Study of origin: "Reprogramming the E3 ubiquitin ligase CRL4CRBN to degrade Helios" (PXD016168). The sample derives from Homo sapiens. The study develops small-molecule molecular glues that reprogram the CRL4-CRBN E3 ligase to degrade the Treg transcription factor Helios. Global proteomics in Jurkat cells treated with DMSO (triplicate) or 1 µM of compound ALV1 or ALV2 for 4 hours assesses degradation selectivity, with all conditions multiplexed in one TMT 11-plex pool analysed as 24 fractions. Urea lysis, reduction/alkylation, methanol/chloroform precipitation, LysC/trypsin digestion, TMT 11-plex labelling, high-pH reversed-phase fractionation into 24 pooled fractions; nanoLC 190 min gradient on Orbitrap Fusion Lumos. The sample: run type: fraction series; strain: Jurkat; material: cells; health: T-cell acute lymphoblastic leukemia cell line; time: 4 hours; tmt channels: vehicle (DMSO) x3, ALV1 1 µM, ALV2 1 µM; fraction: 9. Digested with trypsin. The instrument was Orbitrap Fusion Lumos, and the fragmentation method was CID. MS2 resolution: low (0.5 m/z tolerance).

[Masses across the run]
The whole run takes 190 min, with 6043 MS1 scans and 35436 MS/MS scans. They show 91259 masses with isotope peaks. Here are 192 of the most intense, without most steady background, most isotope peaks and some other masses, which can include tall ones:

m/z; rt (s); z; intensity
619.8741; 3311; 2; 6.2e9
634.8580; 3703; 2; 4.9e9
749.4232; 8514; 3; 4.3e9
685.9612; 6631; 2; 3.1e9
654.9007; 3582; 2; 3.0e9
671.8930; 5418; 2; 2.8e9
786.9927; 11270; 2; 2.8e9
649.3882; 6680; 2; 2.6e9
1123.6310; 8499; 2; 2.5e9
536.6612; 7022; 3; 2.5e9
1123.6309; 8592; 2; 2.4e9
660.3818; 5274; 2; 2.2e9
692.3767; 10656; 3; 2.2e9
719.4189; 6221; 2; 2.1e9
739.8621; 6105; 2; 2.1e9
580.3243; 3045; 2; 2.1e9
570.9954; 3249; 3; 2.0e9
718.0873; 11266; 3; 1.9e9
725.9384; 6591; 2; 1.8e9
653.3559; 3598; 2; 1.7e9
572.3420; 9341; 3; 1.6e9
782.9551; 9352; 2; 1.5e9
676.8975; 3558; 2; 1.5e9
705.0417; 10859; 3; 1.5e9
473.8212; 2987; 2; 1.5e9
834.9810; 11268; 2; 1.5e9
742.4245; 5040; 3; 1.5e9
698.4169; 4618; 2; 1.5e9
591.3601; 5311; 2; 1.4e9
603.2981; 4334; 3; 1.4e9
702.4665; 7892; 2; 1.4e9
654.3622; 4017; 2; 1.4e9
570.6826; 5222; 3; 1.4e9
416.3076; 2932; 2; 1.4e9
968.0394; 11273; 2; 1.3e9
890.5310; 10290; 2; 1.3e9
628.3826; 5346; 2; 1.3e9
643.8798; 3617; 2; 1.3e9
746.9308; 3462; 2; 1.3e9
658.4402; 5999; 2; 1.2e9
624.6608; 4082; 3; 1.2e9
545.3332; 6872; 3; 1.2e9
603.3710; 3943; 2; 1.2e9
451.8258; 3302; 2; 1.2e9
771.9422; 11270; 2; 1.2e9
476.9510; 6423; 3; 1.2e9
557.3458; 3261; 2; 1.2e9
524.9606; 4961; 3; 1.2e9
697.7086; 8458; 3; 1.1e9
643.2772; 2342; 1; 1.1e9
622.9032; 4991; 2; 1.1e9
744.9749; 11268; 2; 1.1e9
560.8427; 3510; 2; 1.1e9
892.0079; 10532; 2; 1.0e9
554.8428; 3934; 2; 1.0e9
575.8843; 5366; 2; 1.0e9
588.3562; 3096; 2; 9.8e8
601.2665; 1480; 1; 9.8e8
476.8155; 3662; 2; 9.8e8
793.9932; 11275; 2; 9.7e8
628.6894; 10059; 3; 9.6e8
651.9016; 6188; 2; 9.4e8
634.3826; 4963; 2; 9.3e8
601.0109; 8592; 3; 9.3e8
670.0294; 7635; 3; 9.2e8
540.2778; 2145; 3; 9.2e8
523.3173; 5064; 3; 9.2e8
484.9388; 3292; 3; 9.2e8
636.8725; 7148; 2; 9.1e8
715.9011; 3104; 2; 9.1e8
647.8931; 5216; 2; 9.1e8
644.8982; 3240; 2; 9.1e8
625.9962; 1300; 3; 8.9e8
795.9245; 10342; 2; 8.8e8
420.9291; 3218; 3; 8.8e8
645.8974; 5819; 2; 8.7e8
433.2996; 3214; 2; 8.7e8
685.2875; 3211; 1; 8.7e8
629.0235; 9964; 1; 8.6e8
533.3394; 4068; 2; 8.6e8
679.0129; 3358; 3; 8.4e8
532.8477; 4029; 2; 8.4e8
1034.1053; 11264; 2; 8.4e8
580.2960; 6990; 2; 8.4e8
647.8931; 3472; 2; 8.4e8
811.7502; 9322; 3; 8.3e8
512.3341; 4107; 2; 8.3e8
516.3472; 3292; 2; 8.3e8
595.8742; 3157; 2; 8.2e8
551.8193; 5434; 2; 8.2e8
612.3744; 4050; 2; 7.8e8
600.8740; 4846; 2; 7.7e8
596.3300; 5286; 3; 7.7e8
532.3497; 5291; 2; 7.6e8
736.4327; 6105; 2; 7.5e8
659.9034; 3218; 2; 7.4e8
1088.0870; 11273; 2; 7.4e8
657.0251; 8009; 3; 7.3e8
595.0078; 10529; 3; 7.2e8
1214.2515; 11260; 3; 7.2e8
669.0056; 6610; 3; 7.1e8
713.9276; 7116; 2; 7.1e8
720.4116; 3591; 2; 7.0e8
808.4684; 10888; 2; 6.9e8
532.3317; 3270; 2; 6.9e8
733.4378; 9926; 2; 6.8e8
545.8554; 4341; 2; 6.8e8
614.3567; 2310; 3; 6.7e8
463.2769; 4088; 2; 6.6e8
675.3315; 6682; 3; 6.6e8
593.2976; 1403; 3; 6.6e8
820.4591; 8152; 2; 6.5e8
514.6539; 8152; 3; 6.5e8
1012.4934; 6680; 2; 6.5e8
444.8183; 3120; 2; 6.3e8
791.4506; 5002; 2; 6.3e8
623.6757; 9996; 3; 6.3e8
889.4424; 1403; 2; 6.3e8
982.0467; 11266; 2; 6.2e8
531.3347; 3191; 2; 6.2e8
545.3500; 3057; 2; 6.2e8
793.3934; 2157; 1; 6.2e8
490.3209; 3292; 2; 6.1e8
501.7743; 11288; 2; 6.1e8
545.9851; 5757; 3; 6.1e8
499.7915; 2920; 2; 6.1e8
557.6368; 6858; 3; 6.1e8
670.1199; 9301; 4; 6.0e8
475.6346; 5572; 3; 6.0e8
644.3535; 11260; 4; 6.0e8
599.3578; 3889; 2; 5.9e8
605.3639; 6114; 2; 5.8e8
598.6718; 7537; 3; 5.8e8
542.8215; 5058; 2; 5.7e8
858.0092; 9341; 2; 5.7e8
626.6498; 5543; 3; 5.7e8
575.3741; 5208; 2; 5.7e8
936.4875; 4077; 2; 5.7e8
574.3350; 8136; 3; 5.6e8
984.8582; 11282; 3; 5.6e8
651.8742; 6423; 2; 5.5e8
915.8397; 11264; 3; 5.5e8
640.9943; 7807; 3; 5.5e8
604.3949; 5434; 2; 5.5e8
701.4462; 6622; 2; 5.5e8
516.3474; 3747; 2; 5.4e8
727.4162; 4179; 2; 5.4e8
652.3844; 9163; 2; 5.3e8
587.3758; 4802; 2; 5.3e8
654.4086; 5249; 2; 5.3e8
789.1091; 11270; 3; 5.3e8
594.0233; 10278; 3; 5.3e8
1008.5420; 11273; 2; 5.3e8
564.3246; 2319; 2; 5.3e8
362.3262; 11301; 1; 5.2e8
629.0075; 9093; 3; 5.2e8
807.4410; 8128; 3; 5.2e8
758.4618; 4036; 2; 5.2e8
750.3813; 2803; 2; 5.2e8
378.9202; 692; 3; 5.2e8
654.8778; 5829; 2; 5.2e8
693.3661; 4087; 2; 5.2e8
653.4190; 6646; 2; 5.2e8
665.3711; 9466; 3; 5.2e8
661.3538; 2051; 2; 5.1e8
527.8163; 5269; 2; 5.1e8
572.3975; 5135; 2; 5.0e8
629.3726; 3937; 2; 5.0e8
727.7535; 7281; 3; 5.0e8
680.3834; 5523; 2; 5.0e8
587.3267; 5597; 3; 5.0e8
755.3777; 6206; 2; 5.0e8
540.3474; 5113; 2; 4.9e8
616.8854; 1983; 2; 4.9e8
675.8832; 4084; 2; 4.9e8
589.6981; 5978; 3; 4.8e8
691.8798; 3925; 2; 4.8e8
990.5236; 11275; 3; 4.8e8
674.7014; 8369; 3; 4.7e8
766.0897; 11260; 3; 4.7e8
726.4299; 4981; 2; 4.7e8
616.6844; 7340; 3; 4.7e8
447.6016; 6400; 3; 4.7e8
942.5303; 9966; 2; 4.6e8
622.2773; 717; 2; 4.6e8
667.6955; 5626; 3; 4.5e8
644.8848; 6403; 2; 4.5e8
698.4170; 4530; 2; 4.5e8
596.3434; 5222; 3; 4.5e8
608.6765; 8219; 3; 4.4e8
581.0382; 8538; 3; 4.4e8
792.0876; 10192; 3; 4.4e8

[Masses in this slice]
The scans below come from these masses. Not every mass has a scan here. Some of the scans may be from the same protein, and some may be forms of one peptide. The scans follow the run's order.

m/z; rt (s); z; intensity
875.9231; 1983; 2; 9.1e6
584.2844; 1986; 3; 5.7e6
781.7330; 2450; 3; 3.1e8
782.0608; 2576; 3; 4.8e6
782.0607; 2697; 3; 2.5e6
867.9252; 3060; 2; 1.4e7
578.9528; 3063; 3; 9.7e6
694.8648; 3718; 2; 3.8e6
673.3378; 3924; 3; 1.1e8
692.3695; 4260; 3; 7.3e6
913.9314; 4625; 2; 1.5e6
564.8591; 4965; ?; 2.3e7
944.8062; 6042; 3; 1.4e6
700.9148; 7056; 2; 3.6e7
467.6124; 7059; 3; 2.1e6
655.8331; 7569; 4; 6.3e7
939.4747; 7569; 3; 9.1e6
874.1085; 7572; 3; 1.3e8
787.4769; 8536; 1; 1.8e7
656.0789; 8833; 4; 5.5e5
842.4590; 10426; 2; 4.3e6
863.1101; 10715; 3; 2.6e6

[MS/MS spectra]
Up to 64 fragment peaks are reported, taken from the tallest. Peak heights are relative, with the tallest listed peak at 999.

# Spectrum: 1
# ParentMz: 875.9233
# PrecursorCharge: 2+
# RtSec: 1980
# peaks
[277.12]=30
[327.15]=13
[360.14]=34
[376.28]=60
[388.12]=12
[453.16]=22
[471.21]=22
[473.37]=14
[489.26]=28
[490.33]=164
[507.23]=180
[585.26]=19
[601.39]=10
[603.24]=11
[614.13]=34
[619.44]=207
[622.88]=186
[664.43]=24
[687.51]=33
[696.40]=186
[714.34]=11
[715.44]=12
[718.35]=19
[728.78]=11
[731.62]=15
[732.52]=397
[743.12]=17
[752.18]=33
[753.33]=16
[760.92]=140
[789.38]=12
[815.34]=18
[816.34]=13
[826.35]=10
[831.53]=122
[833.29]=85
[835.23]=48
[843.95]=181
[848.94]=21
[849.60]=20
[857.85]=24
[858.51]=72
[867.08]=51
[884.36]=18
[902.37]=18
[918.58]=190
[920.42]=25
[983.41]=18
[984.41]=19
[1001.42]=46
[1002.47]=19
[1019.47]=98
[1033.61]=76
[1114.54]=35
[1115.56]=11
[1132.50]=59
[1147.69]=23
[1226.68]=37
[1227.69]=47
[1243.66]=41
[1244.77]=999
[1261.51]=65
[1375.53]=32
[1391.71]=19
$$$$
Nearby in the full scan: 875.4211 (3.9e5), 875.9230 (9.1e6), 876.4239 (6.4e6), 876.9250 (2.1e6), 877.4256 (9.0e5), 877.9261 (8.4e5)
Annotated peaks: 360.14 = b3, 376.28 = y1, 489.26 = b4-H2O, 490.33 = y2, 507.23 = b4, 619.44 = y3, 622.88 = y9++, 687.51 = y10-H2O++, 696.40 = y10++, 732.52 = y4, 760.92 = y11++, 815.34 = b7-H2O, 831.53 = y5, 833.29 = b7, 867.08 = precursor-H2O++, 902.37 = b8-H2O, 918.58 = y6, 920.42 = b8, 1001.42 = b9-H2O, 1019.47 = b9, 1033.61 = y7, 1114.54 = b10-H2O, 1132.50 = b10, 1147.69 = y8, 1226.68 = y9-H2O, 1227.69 = y9-NH3, 1243.66 = b11-H2O, 1244.77 = y9, 1261.51 = b11, 1375.53 = b12
Leading candidate: TEEM(ox)PNDSVLENK(tmt) (prob. 99%)
From: Nuclear autoantigenic sperm protein (NASP, P49321)

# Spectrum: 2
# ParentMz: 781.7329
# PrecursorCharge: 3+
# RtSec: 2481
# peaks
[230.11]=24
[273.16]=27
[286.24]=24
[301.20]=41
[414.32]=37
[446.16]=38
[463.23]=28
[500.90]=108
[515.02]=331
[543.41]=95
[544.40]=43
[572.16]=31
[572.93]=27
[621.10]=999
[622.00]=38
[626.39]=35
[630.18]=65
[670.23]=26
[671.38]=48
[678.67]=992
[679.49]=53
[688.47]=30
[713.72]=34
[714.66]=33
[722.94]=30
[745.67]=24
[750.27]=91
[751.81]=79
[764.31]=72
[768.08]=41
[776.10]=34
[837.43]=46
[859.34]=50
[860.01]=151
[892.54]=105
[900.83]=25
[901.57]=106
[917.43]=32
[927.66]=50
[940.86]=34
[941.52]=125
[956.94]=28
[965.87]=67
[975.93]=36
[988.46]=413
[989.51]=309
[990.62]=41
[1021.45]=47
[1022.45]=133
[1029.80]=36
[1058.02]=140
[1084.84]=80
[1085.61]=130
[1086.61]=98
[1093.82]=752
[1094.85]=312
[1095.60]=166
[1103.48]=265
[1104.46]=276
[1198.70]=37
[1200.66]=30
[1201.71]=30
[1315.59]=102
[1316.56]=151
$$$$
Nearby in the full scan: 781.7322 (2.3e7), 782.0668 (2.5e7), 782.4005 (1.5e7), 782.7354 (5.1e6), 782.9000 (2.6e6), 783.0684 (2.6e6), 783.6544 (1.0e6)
Annotated peaks: 273.16 = a1, 286.24 = y2-NH3, 301.20 = b1, 414.32 = b2, 446.16 = y3-NH3, 463.23 = y3, 515.02 = b5++, 543.41 = b3, 544.40 = b3 13C, 621.10 = b7++, 626.39 = y4, 671.38 = b4, 678.67 = b8++, 917.43 = y6, 988.46 = y7, 989.51 = y7 13C, 1022.45 = y14++, 1084.84 = b14++, 1103.48 = y8, 1315.59 = y10
Leading candidate: (tmt)-ALEQK(tmt)PDDAQYYC(cam)QR (prob. 99%)
From: Protein SGT1 homolog (SUGT1, Q9Y2Z0)

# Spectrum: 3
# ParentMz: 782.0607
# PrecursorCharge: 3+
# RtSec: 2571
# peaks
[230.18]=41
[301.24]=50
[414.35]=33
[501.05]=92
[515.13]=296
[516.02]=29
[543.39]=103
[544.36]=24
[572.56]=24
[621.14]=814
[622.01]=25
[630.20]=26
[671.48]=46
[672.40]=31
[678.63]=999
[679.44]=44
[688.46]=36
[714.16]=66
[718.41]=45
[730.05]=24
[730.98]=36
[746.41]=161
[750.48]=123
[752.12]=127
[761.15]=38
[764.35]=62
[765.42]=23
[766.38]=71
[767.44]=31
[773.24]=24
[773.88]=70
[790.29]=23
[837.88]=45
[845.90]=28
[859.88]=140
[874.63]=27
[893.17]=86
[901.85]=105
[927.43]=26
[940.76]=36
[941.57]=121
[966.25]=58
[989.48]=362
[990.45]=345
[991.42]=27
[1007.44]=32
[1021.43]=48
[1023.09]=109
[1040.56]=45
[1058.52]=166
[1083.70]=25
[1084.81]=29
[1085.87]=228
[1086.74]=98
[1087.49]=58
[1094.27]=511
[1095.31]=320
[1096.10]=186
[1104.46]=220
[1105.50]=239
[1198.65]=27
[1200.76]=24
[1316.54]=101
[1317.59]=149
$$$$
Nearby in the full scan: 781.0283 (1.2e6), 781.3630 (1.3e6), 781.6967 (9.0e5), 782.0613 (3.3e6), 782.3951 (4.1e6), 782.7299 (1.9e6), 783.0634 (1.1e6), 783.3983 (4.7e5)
Relative to scan 2, this peptide measures about 0.98 Da heavier. Shared peaks include scan 2's b1, b2, b3, b4, b5++, b7++ and b8++.
Annotated peaks: 301.24 = b1, 414.35 = b2, 515.13 = b5++, 543.39 = b3, 544.36 = b3 13C, 621.14 = b7++, 671.48 = b4, 678.63 = b8++, 714.16 = b9++, 773.24 = y5-NH3, 790.29 = y5, 859.88 = b11++, 901.85 = y12++, 966.25 = y13++, 989.48 = y7, 1085.87 = b14++, 1087.49 = y8-NH3, 1104.46 = y8, 1316.54 = y10
Leading candidate: (tmt)-ALEQK(tmt)PDDAQYYC(cam)Q(deam)R (prob. 60%); alternatively (tmt)-ALEQK(tmt)PDDAQ(deam)YYC(cam)QR (prob. 20%)
From: Protein SGT1 homolog (SUGT1, Q9Y2Z0), if the peptide is right

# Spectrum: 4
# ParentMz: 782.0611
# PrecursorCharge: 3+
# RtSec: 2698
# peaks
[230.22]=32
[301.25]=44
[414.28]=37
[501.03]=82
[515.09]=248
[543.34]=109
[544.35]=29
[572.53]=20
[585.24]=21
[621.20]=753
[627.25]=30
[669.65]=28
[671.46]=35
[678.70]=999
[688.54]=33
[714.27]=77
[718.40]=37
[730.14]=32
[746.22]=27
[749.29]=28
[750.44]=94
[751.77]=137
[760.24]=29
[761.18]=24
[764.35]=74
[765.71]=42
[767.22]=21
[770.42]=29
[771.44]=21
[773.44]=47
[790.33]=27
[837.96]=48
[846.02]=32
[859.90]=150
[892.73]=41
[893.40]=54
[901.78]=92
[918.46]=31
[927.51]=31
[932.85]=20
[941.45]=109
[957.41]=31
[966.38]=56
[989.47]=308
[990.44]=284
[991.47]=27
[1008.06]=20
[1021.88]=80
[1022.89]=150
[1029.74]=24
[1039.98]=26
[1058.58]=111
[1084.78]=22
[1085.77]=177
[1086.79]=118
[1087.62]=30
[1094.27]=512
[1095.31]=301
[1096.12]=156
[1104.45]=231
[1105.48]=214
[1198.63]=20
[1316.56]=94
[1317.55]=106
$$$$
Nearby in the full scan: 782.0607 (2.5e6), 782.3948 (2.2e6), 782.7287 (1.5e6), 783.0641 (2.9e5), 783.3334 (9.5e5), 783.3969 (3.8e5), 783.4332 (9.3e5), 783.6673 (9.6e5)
Against scan 2, the neutral mass is about 0.98 Da heavier. The peaks in common include that scan's b1, b2, b3, b4, b5++, b7++, b8++ and y14++.
Annotated peaks: 301.25 = b1, 414.28 = b2, 515.09 = b5++, 543.34 = b3, 544.35 = b3 13C, 621.20 = b7++, 627.25 = y4, 671.46 = b4, 678.70 = b8++, 790.33 = y5, 859.90 = b11++, 901.78 = y12++, 918.46 = y6, 941.45 = b12++, 989.47 = y7, 1022.89 = y14++, 1085.77 = b14++, 1104.45 = y8, 1316.56 = y10
Leading candidate: (tmt)-ALEQK(tmt)PDDAQYYC(cam)Q(deam)R (prob. 75%); alternatively (tmt)-ALEQK(tmt)PDDAQ(deam)YYC(cam)QR (prob. 10%)
From: Protein SGT1 homolog (SUGT1, Q9Y2Z0)

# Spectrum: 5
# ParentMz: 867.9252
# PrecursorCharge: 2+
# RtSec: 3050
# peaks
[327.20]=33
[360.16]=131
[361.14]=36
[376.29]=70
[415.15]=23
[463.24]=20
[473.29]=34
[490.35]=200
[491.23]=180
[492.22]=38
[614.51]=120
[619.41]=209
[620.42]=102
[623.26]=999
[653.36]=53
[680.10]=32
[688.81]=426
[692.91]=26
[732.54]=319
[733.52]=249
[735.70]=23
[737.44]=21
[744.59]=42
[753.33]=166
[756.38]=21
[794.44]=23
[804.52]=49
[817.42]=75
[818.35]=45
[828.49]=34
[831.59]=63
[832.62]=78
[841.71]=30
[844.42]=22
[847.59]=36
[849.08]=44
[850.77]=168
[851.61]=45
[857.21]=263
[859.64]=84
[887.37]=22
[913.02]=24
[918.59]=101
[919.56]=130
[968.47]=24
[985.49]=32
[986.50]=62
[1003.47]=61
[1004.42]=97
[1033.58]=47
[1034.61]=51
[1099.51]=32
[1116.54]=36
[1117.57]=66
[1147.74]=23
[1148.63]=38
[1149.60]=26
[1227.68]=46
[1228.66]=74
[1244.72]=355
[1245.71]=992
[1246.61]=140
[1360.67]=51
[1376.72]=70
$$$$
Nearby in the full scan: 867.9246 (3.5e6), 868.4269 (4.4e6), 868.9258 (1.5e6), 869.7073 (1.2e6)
Compared with scan 1, the neutral mass is about 16.00 Da lighter. Shared peaks include that scan's y3, y4, y5, y6, y7, y8, y9 and y9++. Shifted by that mass, divided by the ion's charge: scan 1's b4 to 491.23, b9 to 1003.47, b10 to 1116.54, b11 to 1245.71, y10++ to 688.81.
Annotated peaks: 360.16 = b3, 361.14 = b3 13C, 376.29 = y1, 463.24 = a4, 490.35 = y2, 491.23 = b4, 492.22 = b4 13C, 619.41 = y3, 620.42 = y3 13C, 623.26 = y9++, 688.81 = y10++, 732.54 = y4, 753.33 = y11++, 831.59 = y5, 887.37 = b8-NH3, 918.59 = y6, 985.49 = b9-H2O, 986.50 = b9-NH3, 1003.47 = b9, 1033.58 = y7, 1099.51 = b10-NH3, 1116.54 = b10, 1147.74 = y8, 1244.72 = y9, 1245.71 = b11, 1246.61 = b11 13C
Leading candidate: TEEMPNDSVLENK(tmt) (prob. 99%)
From: Nuclear autoantigenic sperm protein (NASP, P49321)

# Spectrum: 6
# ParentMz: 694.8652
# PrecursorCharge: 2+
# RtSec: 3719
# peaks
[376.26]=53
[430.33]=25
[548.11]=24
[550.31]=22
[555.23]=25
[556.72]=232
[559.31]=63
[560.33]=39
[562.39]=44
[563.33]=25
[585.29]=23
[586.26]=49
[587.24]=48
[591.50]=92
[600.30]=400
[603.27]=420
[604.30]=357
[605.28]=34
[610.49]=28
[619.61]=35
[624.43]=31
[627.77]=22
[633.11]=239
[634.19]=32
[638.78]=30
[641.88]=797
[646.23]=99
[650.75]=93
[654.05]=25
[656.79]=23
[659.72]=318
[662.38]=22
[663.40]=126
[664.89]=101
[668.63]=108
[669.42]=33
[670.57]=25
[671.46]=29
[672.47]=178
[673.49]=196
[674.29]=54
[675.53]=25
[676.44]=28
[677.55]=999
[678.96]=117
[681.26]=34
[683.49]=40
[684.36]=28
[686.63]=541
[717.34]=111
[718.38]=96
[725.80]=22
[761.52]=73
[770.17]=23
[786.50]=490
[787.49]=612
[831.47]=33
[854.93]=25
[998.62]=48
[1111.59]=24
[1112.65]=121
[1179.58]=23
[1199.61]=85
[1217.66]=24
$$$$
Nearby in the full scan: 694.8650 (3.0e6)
Annotated peaks: 430.33 = b2, 559.31 = b3, 585.29 = y6-H2O, 586.26 = y6-NH3, 603.27 = y6, 672.47 = b4, 717.34 = y7, 786.50 = b5, 1111.59 = b8
Leading candidate: (tmt)-SLELNPNNSTA (prob. 99%)
From: Protein SGT1 homolog (SUGT1, Q9Y2Z0)

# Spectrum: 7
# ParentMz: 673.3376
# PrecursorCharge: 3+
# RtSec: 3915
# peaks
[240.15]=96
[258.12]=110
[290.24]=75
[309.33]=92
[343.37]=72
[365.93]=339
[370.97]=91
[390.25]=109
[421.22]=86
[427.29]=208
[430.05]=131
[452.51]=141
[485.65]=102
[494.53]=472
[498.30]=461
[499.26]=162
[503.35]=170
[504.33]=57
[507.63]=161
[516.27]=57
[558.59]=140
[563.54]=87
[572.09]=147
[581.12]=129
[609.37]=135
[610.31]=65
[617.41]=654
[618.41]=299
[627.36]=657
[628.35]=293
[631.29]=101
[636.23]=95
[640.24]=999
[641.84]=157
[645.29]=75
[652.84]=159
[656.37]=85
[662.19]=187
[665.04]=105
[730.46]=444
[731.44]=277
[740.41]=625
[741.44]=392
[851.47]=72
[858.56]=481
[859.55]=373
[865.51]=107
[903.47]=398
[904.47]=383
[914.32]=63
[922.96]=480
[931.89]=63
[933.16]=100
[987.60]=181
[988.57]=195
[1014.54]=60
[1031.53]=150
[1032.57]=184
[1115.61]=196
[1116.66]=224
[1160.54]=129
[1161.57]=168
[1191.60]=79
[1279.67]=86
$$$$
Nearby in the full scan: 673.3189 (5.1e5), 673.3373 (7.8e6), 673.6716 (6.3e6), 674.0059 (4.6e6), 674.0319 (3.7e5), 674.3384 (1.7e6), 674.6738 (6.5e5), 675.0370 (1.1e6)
Annotated peaks: 290.24 = y2, 365.93 = b4++, 370.97 = y6++, 390.25 = b1, 427.29 = y3, 452.51 = y7++, 494.53 = b6++, 498.30 = y4, 499.26 = y4 13C, 503.35 = b2, 504.33 = b2 13C, 516.27 = y8++, 558.59 = b7++, 581.12 = y9++, 609.37 = y5-H2O, 617.41 = b3, 618.41 = b3 13C, 627.36 = y5, 628.35 = y5 13C, 640.24 = b8++, 645.29 = y10++, 730.46 = b4, 740.41 = y6, 741.44 = y6 13C, 858.56 = b5, 903.47 = y7, 987.60 = b6, 1014.54 = y8-NH3, 1031.53 = y8, 1115.61 = b7, 1160.54 = y9
Leading candidate: (tmt)-C(cam)LNLQEQYLEAHDR (prob. 99%)
From: Nuclear autoantigenic sperm protein (NASP, P49321)

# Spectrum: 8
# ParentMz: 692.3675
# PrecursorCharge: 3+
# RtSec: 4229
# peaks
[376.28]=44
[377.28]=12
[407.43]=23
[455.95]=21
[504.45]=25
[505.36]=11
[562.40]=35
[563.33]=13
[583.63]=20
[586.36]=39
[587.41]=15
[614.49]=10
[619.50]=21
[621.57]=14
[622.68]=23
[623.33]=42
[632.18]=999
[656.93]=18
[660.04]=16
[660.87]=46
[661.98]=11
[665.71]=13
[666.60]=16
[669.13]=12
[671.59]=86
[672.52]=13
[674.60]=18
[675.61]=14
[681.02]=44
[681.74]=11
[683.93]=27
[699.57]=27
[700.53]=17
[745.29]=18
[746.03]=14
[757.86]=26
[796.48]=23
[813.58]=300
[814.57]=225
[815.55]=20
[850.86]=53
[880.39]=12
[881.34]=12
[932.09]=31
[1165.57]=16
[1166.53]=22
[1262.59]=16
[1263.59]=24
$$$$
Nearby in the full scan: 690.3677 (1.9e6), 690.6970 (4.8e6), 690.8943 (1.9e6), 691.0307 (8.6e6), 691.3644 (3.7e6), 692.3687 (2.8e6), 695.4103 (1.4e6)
Annotated peaks: 376.28 = y1, 377.28 = y1 13C, 407.43 = b5++, 455.95 = b6++, 504.45 = b7++, 562.40 = y2, 563.33 = y2 13C, 586.36 = b3, 587.41 = b3 13C, 619.50 = b9++, 632.18 = y8++, 671.59 = a4, 683.93 = b10-H2O++, 699.57 = b4, 796.48 = b5-NH3, 813.58 = b5, 1165.57 = y7, 1262.59 = y8
Leading candidate: K(tmt)VEINPPDDM(ox)EWK(tmt) (prob. 80%); alternatively (tmt)-KVEINPPDDM(ox)EWK(tmt) (prob. 10%)
From: Protein SGT1 homolog (SUGT1, Q9Y2Z0)

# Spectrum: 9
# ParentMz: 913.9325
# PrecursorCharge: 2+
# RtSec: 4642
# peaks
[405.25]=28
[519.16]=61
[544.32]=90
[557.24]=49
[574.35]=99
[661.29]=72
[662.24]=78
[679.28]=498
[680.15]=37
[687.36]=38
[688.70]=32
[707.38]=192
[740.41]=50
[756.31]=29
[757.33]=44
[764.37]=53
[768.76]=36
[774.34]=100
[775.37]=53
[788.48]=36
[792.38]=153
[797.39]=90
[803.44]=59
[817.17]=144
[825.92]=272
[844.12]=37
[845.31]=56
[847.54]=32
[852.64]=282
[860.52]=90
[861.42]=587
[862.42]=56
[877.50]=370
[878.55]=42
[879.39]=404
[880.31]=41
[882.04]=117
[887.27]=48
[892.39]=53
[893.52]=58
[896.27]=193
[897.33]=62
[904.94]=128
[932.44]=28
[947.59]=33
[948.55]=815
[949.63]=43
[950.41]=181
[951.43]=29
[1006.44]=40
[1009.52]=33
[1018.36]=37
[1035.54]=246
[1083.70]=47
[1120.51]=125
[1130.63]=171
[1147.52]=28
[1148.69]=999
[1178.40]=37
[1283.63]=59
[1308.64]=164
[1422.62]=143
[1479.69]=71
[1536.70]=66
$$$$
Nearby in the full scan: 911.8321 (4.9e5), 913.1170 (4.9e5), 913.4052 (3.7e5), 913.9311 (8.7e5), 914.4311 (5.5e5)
Annotated peaks: 405.25 = y6, 519.16 = y7, 544.32 = b3, 661.29 = y8-H2O, 662.24 = y8-NH3, 679.28 = y8, 680.15 = y8 13C, 707.38 = b4, 764.37 = b5, 774.34 = y9-H2O, 792.38 = y9, 860.52 = b6-NH3, 877.50 = b6, 878.55 = b6 13C, 879.39 = y10, 880.31 = y10 13C, 904.94 = precursor-H2O++, 932.44 = y11-H2O, 948.55 = b7, 949.63 = b7 13C, 950.41 = y11, 951.43 = y11 13C, 1035.54 = b8, 1120.51 = y13, 1130.63 = b9-H2O, 1148.69 = b9, 1283.63 = y14, 1308.64 = b10, 1422.62 = b11, 1479.69 = b12, 1536.70 = b13
Leading candidate: (tmt)-QGEYGLASIC(cam)NGGGGAS (prob. 98%)
From: Acetyl-CoA acetyltransferase, mitochondrial (ACAT1, P24752)

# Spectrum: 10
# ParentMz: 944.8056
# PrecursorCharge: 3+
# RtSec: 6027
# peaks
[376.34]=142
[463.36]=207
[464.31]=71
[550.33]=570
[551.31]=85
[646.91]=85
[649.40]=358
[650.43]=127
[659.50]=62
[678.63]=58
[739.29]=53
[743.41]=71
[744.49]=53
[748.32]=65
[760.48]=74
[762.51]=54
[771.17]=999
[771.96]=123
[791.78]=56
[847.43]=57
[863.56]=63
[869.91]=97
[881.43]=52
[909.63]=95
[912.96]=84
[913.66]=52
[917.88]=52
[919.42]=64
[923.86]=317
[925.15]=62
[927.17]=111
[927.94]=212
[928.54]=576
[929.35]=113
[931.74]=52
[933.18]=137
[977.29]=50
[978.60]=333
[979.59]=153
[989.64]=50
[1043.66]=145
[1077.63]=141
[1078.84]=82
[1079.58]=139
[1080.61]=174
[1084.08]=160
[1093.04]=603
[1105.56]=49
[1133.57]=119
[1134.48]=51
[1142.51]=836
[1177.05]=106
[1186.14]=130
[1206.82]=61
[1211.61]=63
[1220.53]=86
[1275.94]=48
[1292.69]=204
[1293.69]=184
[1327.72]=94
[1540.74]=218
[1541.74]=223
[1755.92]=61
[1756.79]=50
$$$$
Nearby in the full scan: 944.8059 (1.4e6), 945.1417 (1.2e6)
Annotated peaks: 376.34 = y1, 463.36 = y2, 464.31 = y2 13C, 550.33 = y3, 551.31 = y3 13C, 646.91 = y10++, 649.40 = y4, 650.43 = y4 13C, 659.50 = b4, 743.41 = b5-NH3, 760.48 = b5, 771.17 = b12++, 847.43 = b6, 863.56 = y6, 927.94 = b15++, 978.60 = y7, 979.59 = y7 13C, 1077.63 = y8, 1079.58 = b8, 1142.51 = b19++, 1292.69 = y10, 1293.69 = y10 13C, 1327.72 = b10, 1540.74 = b12, 1541.74 = b12 13C, 1755.92 = b14, 1756.79 = b14 13C
Leading candidate: (tmt)-TAQETSTMTM(ox)NVSQVDDVVSSK(tmt) (prob. 70%); alternatively (tmt)-TAQETSTM(ox)TMNVSQVDDVVSSK(tmt) (prob. 30%)
From: Protein ELYS (AHCTF1, Q8WYP5)

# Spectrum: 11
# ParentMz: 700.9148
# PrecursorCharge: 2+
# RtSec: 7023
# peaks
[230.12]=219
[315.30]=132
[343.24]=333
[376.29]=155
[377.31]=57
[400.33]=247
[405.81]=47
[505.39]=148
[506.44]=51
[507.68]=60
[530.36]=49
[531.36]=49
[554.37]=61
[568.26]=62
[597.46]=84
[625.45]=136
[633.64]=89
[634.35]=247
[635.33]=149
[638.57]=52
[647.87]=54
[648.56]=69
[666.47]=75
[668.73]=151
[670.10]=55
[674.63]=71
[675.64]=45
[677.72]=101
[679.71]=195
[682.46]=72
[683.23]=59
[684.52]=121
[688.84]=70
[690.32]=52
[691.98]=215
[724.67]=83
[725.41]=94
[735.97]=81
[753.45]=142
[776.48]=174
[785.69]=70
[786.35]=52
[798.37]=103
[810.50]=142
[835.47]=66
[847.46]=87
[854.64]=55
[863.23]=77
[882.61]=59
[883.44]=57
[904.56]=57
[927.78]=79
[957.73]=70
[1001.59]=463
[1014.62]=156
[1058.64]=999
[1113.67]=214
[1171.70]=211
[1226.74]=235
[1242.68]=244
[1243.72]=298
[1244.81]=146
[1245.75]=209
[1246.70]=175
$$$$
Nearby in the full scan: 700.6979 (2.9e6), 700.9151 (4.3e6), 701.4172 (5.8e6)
Annotated peaks: 315.30 = a1, 343.24 = b1, 400.33 = b2, 554.37 = b4, 597.46 = a5, 625.45 = b5, 648.56 = y6, 682.46 = b6, 691.98 = precursor-H2O++, 753.45 = b7, 776.48 = y8, 810.50 = b8, 847.46 = y9, 904.56 = y10, 1001.59 = y11, 1014.62 = b10, 1058.64 = y12, 1113.67 = b11, 1226.74 = b12
Leading candidate: (tmt)-LGPGAGAGFGVLR (prob. 99%)
From: PHD finger protein 23 (PHF23, Q9BUL5)

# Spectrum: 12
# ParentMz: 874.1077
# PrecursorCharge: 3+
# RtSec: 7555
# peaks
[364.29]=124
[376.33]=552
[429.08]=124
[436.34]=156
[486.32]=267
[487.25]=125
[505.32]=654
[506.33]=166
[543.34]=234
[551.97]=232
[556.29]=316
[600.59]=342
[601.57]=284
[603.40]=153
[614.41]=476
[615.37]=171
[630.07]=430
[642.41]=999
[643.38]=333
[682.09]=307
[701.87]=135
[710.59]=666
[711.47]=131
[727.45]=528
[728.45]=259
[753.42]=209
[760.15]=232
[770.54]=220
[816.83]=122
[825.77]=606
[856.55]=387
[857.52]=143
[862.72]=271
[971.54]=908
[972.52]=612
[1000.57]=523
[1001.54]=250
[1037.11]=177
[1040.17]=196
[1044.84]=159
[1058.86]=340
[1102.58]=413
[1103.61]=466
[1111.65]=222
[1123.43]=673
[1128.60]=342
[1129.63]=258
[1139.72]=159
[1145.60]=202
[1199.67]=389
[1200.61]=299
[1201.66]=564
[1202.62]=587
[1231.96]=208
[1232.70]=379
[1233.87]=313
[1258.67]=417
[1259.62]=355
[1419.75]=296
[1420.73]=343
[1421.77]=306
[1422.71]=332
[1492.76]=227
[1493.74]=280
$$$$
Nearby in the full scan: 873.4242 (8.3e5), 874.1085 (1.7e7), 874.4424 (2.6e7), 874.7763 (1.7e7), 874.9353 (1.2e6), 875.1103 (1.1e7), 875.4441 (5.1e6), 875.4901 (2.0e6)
Annotated peaks: 364.29 = b5++, 376.33 = y1, 436.34 = y5++, 486.32 = b7++, 505.32 = y2, 506.33 = y2 13C, 543.34 = b3, 551.97 = b8++, 614.41 = b4, 615.37 = b4 13C, 630.07 = b10++, 642.41 = y3, 643.38 = y3 13C, 682.09 = y9++, 710.59 = y10++, 727.45 = b5, 728.45 = b5 13C, 753.42 = y4-NH3, 760.15 = y11++, 770.54 = y4, 825.77 = y12++, 856.55 = b6, 857.52 = b6 13C, 971.54 = b7, 972.52 = b7 13C, 1000.57 = y6, 1001.54 = y6 13C, 1058.86 = b17++, 1102.58 = b8, 1103.61 = y17++, 1111.65 = y7-NH3, 1123.43 = b18++, 1128.60 = y7, 1129.63 = y7 13C, 1199.67 = y8, 1200.61 = y8 13C, 1201.66 = b9, 1258.67 = b10, 1259.62 = b10 13C, 1419.75 = y10, 1492.76 = b12
Leading candidate: (tmt)-NAQAIEDMVGYAQETQHEK(tmt) (prob. 99%)
From: 26S proteasome non-ATPase regulatory subunit 1 (PSMD1, Q99460)

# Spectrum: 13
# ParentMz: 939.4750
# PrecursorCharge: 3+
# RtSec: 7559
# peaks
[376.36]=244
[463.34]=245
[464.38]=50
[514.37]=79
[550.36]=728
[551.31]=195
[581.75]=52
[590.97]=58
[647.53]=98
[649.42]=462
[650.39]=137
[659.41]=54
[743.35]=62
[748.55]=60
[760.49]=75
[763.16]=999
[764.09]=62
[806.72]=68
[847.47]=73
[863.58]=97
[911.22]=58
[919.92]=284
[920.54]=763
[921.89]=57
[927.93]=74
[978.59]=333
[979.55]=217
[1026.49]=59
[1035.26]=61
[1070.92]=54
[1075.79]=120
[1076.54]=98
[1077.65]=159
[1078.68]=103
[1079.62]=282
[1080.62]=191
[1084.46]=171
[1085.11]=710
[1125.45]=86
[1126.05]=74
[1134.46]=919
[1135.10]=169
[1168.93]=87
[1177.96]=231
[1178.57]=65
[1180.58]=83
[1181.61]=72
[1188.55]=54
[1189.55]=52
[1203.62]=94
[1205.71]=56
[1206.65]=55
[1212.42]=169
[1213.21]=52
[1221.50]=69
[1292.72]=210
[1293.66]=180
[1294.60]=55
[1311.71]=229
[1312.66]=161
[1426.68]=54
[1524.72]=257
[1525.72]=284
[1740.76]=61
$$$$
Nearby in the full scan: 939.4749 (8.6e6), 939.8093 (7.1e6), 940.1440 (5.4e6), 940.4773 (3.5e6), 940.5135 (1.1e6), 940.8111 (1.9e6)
Annotated peaks: 376.36 = y1, 463.34 = y2, 464.38 = y2 13C, 550.36 = y3, 551.31 = y3 13C, 649.42 = y4, 650.39 = y4 13C, 659.41 = b4, 743.35 = b5-NH3, 748.55 = y5, 760.49 = b5, 763.16 = b12++, 847.47 = b6, 863.58 = y6, 911.22 = b15-H2O++, 919.92 = b15++, 978.59 = y7, 979.55 = y7 13C, 1035.26 = b17++, 1075.79 = b18-H2O++, 1077.65 = y8, 1078.68 = y8 13C, 1079.62 = b8 or y18++, 1084.46 = b18++, 1134.46 = b19++, 1135.10 = y19-H2O++, 1177.96 = b20++, 1180.58 = b9, 1181.61 = b9 13C, 1205.71 = y9, 1292.72 = y10, 1311.71 = b10, 1312.66 = b10 13C, 1524.72 = b12, 1525.72 = b12 13C
Leading candidate: (tmt)-TAQETSTMTMNVSQVDDVVSSK(tmt) (prob. 99%)
From: Protein ELYS (AHCTF1, Q8WYP5)

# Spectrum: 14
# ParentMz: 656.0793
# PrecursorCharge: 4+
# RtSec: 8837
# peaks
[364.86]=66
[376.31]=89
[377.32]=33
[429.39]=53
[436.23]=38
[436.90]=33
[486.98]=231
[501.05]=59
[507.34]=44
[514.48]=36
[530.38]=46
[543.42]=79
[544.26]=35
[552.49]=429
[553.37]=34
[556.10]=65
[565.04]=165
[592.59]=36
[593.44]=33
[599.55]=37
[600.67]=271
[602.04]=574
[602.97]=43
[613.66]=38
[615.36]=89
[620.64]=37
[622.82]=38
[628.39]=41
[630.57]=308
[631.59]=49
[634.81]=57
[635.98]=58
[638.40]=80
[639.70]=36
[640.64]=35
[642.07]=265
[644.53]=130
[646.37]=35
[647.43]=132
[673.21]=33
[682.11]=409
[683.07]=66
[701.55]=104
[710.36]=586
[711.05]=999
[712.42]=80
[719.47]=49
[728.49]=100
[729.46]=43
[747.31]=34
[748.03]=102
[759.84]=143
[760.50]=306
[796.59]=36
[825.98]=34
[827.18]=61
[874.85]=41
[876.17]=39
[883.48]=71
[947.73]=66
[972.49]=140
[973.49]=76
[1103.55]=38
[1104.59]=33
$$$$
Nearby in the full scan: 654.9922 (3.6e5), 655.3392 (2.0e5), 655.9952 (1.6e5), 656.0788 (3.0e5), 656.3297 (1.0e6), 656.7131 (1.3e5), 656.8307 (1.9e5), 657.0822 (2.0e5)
Relative to scan 12, the neutral mass is about 0.99 Da heavier. Shared peaks include that scan's y1, y9++ and y10++.
Annotated peaks: 376.31 = y1, 486.98 = b7++, 552.49 = b8++, 565.04 = y7++, 600.67 = y8++, 602.04 = b9++, 615.36 = b4, 630.57 = b10++, 682.11 = y9++, 701.55 = y10-H2O++, 710.36 = y10++, 728.49 = b5, 729.46 = b5 13C, 759.84 = y11++ or y18+++, 972.49 = b7, 973.49 = b7 13C
Leading candidate: (tmt)-N(deam)AQAIEDMVGYAQETQHEK(tmt) (prob. 75%); alternatively (tmt)-NAQ(deam)AIEDMVGYAQETQHEK(tmt) (prob. 20%)
From: 26S proteasome non-ATPase regulatory subunit 1 (PSMD1, Q99460)

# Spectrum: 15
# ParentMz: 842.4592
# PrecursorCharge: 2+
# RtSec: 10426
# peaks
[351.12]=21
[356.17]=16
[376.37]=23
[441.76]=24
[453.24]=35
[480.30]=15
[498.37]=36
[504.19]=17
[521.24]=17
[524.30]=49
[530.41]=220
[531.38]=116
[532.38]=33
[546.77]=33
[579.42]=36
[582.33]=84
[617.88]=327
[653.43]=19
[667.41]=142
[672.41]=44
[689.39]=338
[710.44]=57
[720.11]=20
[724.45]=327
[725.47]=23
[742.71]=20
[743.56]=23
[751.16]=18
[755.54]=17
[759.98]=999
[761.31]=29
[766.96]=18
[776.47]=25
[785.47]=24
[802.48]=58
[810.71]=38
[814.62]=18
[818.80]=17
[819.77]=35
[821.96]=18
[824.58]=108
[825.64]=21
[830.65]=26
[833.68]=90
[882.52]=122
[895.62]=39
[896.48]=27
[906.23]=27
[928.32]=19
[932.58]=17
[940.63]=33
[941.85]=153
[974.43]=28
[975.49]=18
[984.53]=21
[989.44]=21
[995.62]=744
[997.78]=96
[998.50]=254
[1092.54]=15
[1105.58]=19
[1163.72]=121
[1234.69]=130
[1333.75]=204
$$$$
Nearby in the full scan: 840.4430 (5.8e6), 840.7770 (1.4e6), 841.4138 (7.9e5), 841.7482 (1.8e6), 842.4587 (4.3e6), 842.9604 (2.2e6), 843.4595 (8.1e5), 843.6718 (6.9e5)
Annotated peaks: 351.12 = y3, 579.42 = b3, 582.33 = b9++, 617.88 = b10++, 667.41 = b11++, 672.41 = y7-NH3, 689.39 = y7, 710.44 = b4, 724.45 = b12++, 759.98 = b13++, 785.47 = y8-NH3, 802.48 = y8, 833.68 = precursor-H2O++, 882.52 = b6, 974.43 = y10, 975.49 = y10 13C, 995.62 = b7, 1163.72 = b9, 1234.69 = b10, 1333.75 = b11
Leading candidate: (tmt)-HLVMGDIPAAVNAF (prob. 99%)
From: Nuclear autoantigenic sperm protein (NASP, P49321)

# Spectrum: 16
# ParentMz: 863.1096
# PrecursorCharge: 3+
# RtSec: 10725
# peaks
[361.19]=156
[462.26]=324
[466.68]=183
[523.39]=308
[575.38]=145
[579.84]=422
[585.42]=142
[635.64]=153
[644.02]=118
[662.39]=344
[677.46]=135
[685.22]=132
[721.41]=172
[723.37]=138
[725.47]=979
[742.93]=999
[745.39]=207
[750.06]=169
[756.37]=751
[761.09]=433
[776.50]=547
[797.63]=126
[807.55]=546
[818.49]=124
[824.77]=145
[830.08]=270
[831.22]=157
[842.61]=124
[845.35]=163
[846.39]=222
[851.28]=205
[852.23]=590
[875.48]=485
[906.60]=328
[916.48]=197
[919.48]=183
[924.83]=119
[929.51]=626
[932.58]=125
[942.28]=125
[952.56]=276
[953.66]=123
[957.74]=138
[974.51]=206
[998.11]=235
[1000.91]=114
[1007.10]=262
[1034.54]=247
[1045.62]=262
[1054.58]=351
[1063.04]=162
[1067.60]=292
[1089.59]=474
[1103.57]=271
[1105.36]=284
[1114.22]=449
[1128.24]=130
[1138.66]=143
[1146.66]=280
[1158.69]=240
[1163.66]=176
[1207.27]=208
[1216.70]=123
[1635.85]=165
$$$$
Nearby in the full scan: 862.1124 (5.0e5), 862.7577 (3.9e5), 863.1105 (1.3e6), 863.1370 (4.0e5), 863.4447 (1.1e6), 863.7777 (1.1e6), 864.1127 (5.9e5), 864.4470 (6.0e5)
Annotated peaks: 361.19 = y3, 462.26 = y4, 575.38 = y5, 585.42 = b4, 662.39 = y6, 677.46 = b11-H2O++, 721.41 = y13++, 742.93 = b12++, 745.39 = b5, 750.06 = y14++, 776.50 = y7, 807.55 = b13++, 830.08 = y15++, 875.48 = y8, 906.60 = b15++, 929.51 = b7, 974.51 = y9, 998.11 = b17-H2O++, 1007.10 = b17++, 1054.58 = b18-H2O++, 1089.59 = b8, 1103.57 = y10, 1114.22 = b19++, 1146.66 = b9, 1207.27 = b21++, 1216.70 = y11
Leading candidate: (tmt)-NGLAC(cam)LAC(cam)GPQLEVVNSITGER (prob. 99%)
From: Protein ELYS (AHCTF1, Q8WYP5)

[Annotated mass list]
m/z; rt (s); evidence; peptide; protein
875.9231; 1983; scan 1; TEEM(ox)PNDSVLENK(tmt); NASP
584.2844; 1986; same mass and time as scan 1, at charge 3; TEEM(ox)PNDSVLENK(tmt); NASP
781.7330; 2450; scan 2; (tmt)-ALEQK(tmt)PDDAQYYC(cam)QR; SUGT1
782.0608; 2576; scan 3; (tmt)-ALEQK(tmt)PDDAQYYC(cam)Q(deam)R (uncertain); SUGT1, if the peptide is right
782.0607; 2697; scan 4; (tmt)-ALEQK(tmt)PDDAQYYC(cam)Q(deam)R (site uncertain); SUGT1
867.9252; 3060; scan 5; TEEMPNDSVLENK(tmt); NASP
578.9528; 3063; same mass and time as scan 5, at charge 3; TEEMPNDSVLENK(tmt); NASP
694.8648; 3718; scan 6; (tmt)-SLELNPNNSTA; SUGT1
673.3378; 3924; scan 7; (tmt)-C(cam)LNLQEQYLEAHDR; NASP
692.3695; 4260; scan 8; K(tmt)VEINPPDDM(ox)EWK(tmt) (site uncertain); SUGT1
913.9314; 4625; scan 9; (tmt)-QGEYGLASIC(cam)NGGGGAS; ACAT1
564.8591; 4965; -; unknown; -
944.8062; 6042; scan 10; (tmt)-TAQETSTMTM(ox)NVSQVDDVVSSK(tmt) (site uncertain); AHCTF1
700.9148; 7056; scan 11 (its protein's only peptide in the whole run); (tmt)-LGPGAGAGFGVLR; PHF23 (rests on one peptide)
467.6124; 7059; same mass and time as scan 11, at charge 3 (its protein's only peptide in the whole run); (tmt)-LGPGAGAGFGVLR; PHF23 (rests on one peptide)
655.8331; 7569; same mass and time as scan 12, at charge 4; (tmt)-NAQAIEDMVGYAQETQHEK(tmt); PSMD1
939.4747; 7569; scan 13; (tmt)-TAQETSTMTMNVSQVDDVVSSK(tmt); AHCTF1
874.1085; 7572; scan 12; (tmt)-NAQAIEDMVGYAQETQHEK(tmt); PSMD1
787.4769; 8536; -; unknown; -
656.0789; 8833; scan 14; (tmt)-N(deam)AQAIEDMVGYAQETQHEK(tmt) (site uncertain); PSMD1
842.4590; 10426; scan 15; (tmt)-HLVMGDIPAAVNAF; NASP
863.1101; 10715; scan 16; (tmt)-NGLAC(cam)LAC(cam)GPQLEVVNSITGER; AHCTF1

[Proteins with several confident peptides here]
- Scans 1, 5, 7 and 15: 3 peptides of Nuclear autoantigenic sperm protein (NASP, P49321). These scans cover residues 53-66, 490-502 and 568-581 of its 788 residues.
- Scans 2, 4, 6 and 8: 3 peptides of Protein SGT1 homolog (SUGT1, Q9Y2Z0). These scans cover residues 37-51, 71-81 and 351-363 of its 365 residues. Scan 3 may belong here too.
- Scans 10, 13 and 16: 2 peptides of Protein ELYS (AHCTF1, Q8WYP5). These scans cover residues 43-64 and 1717-1738 of its 2266 residues.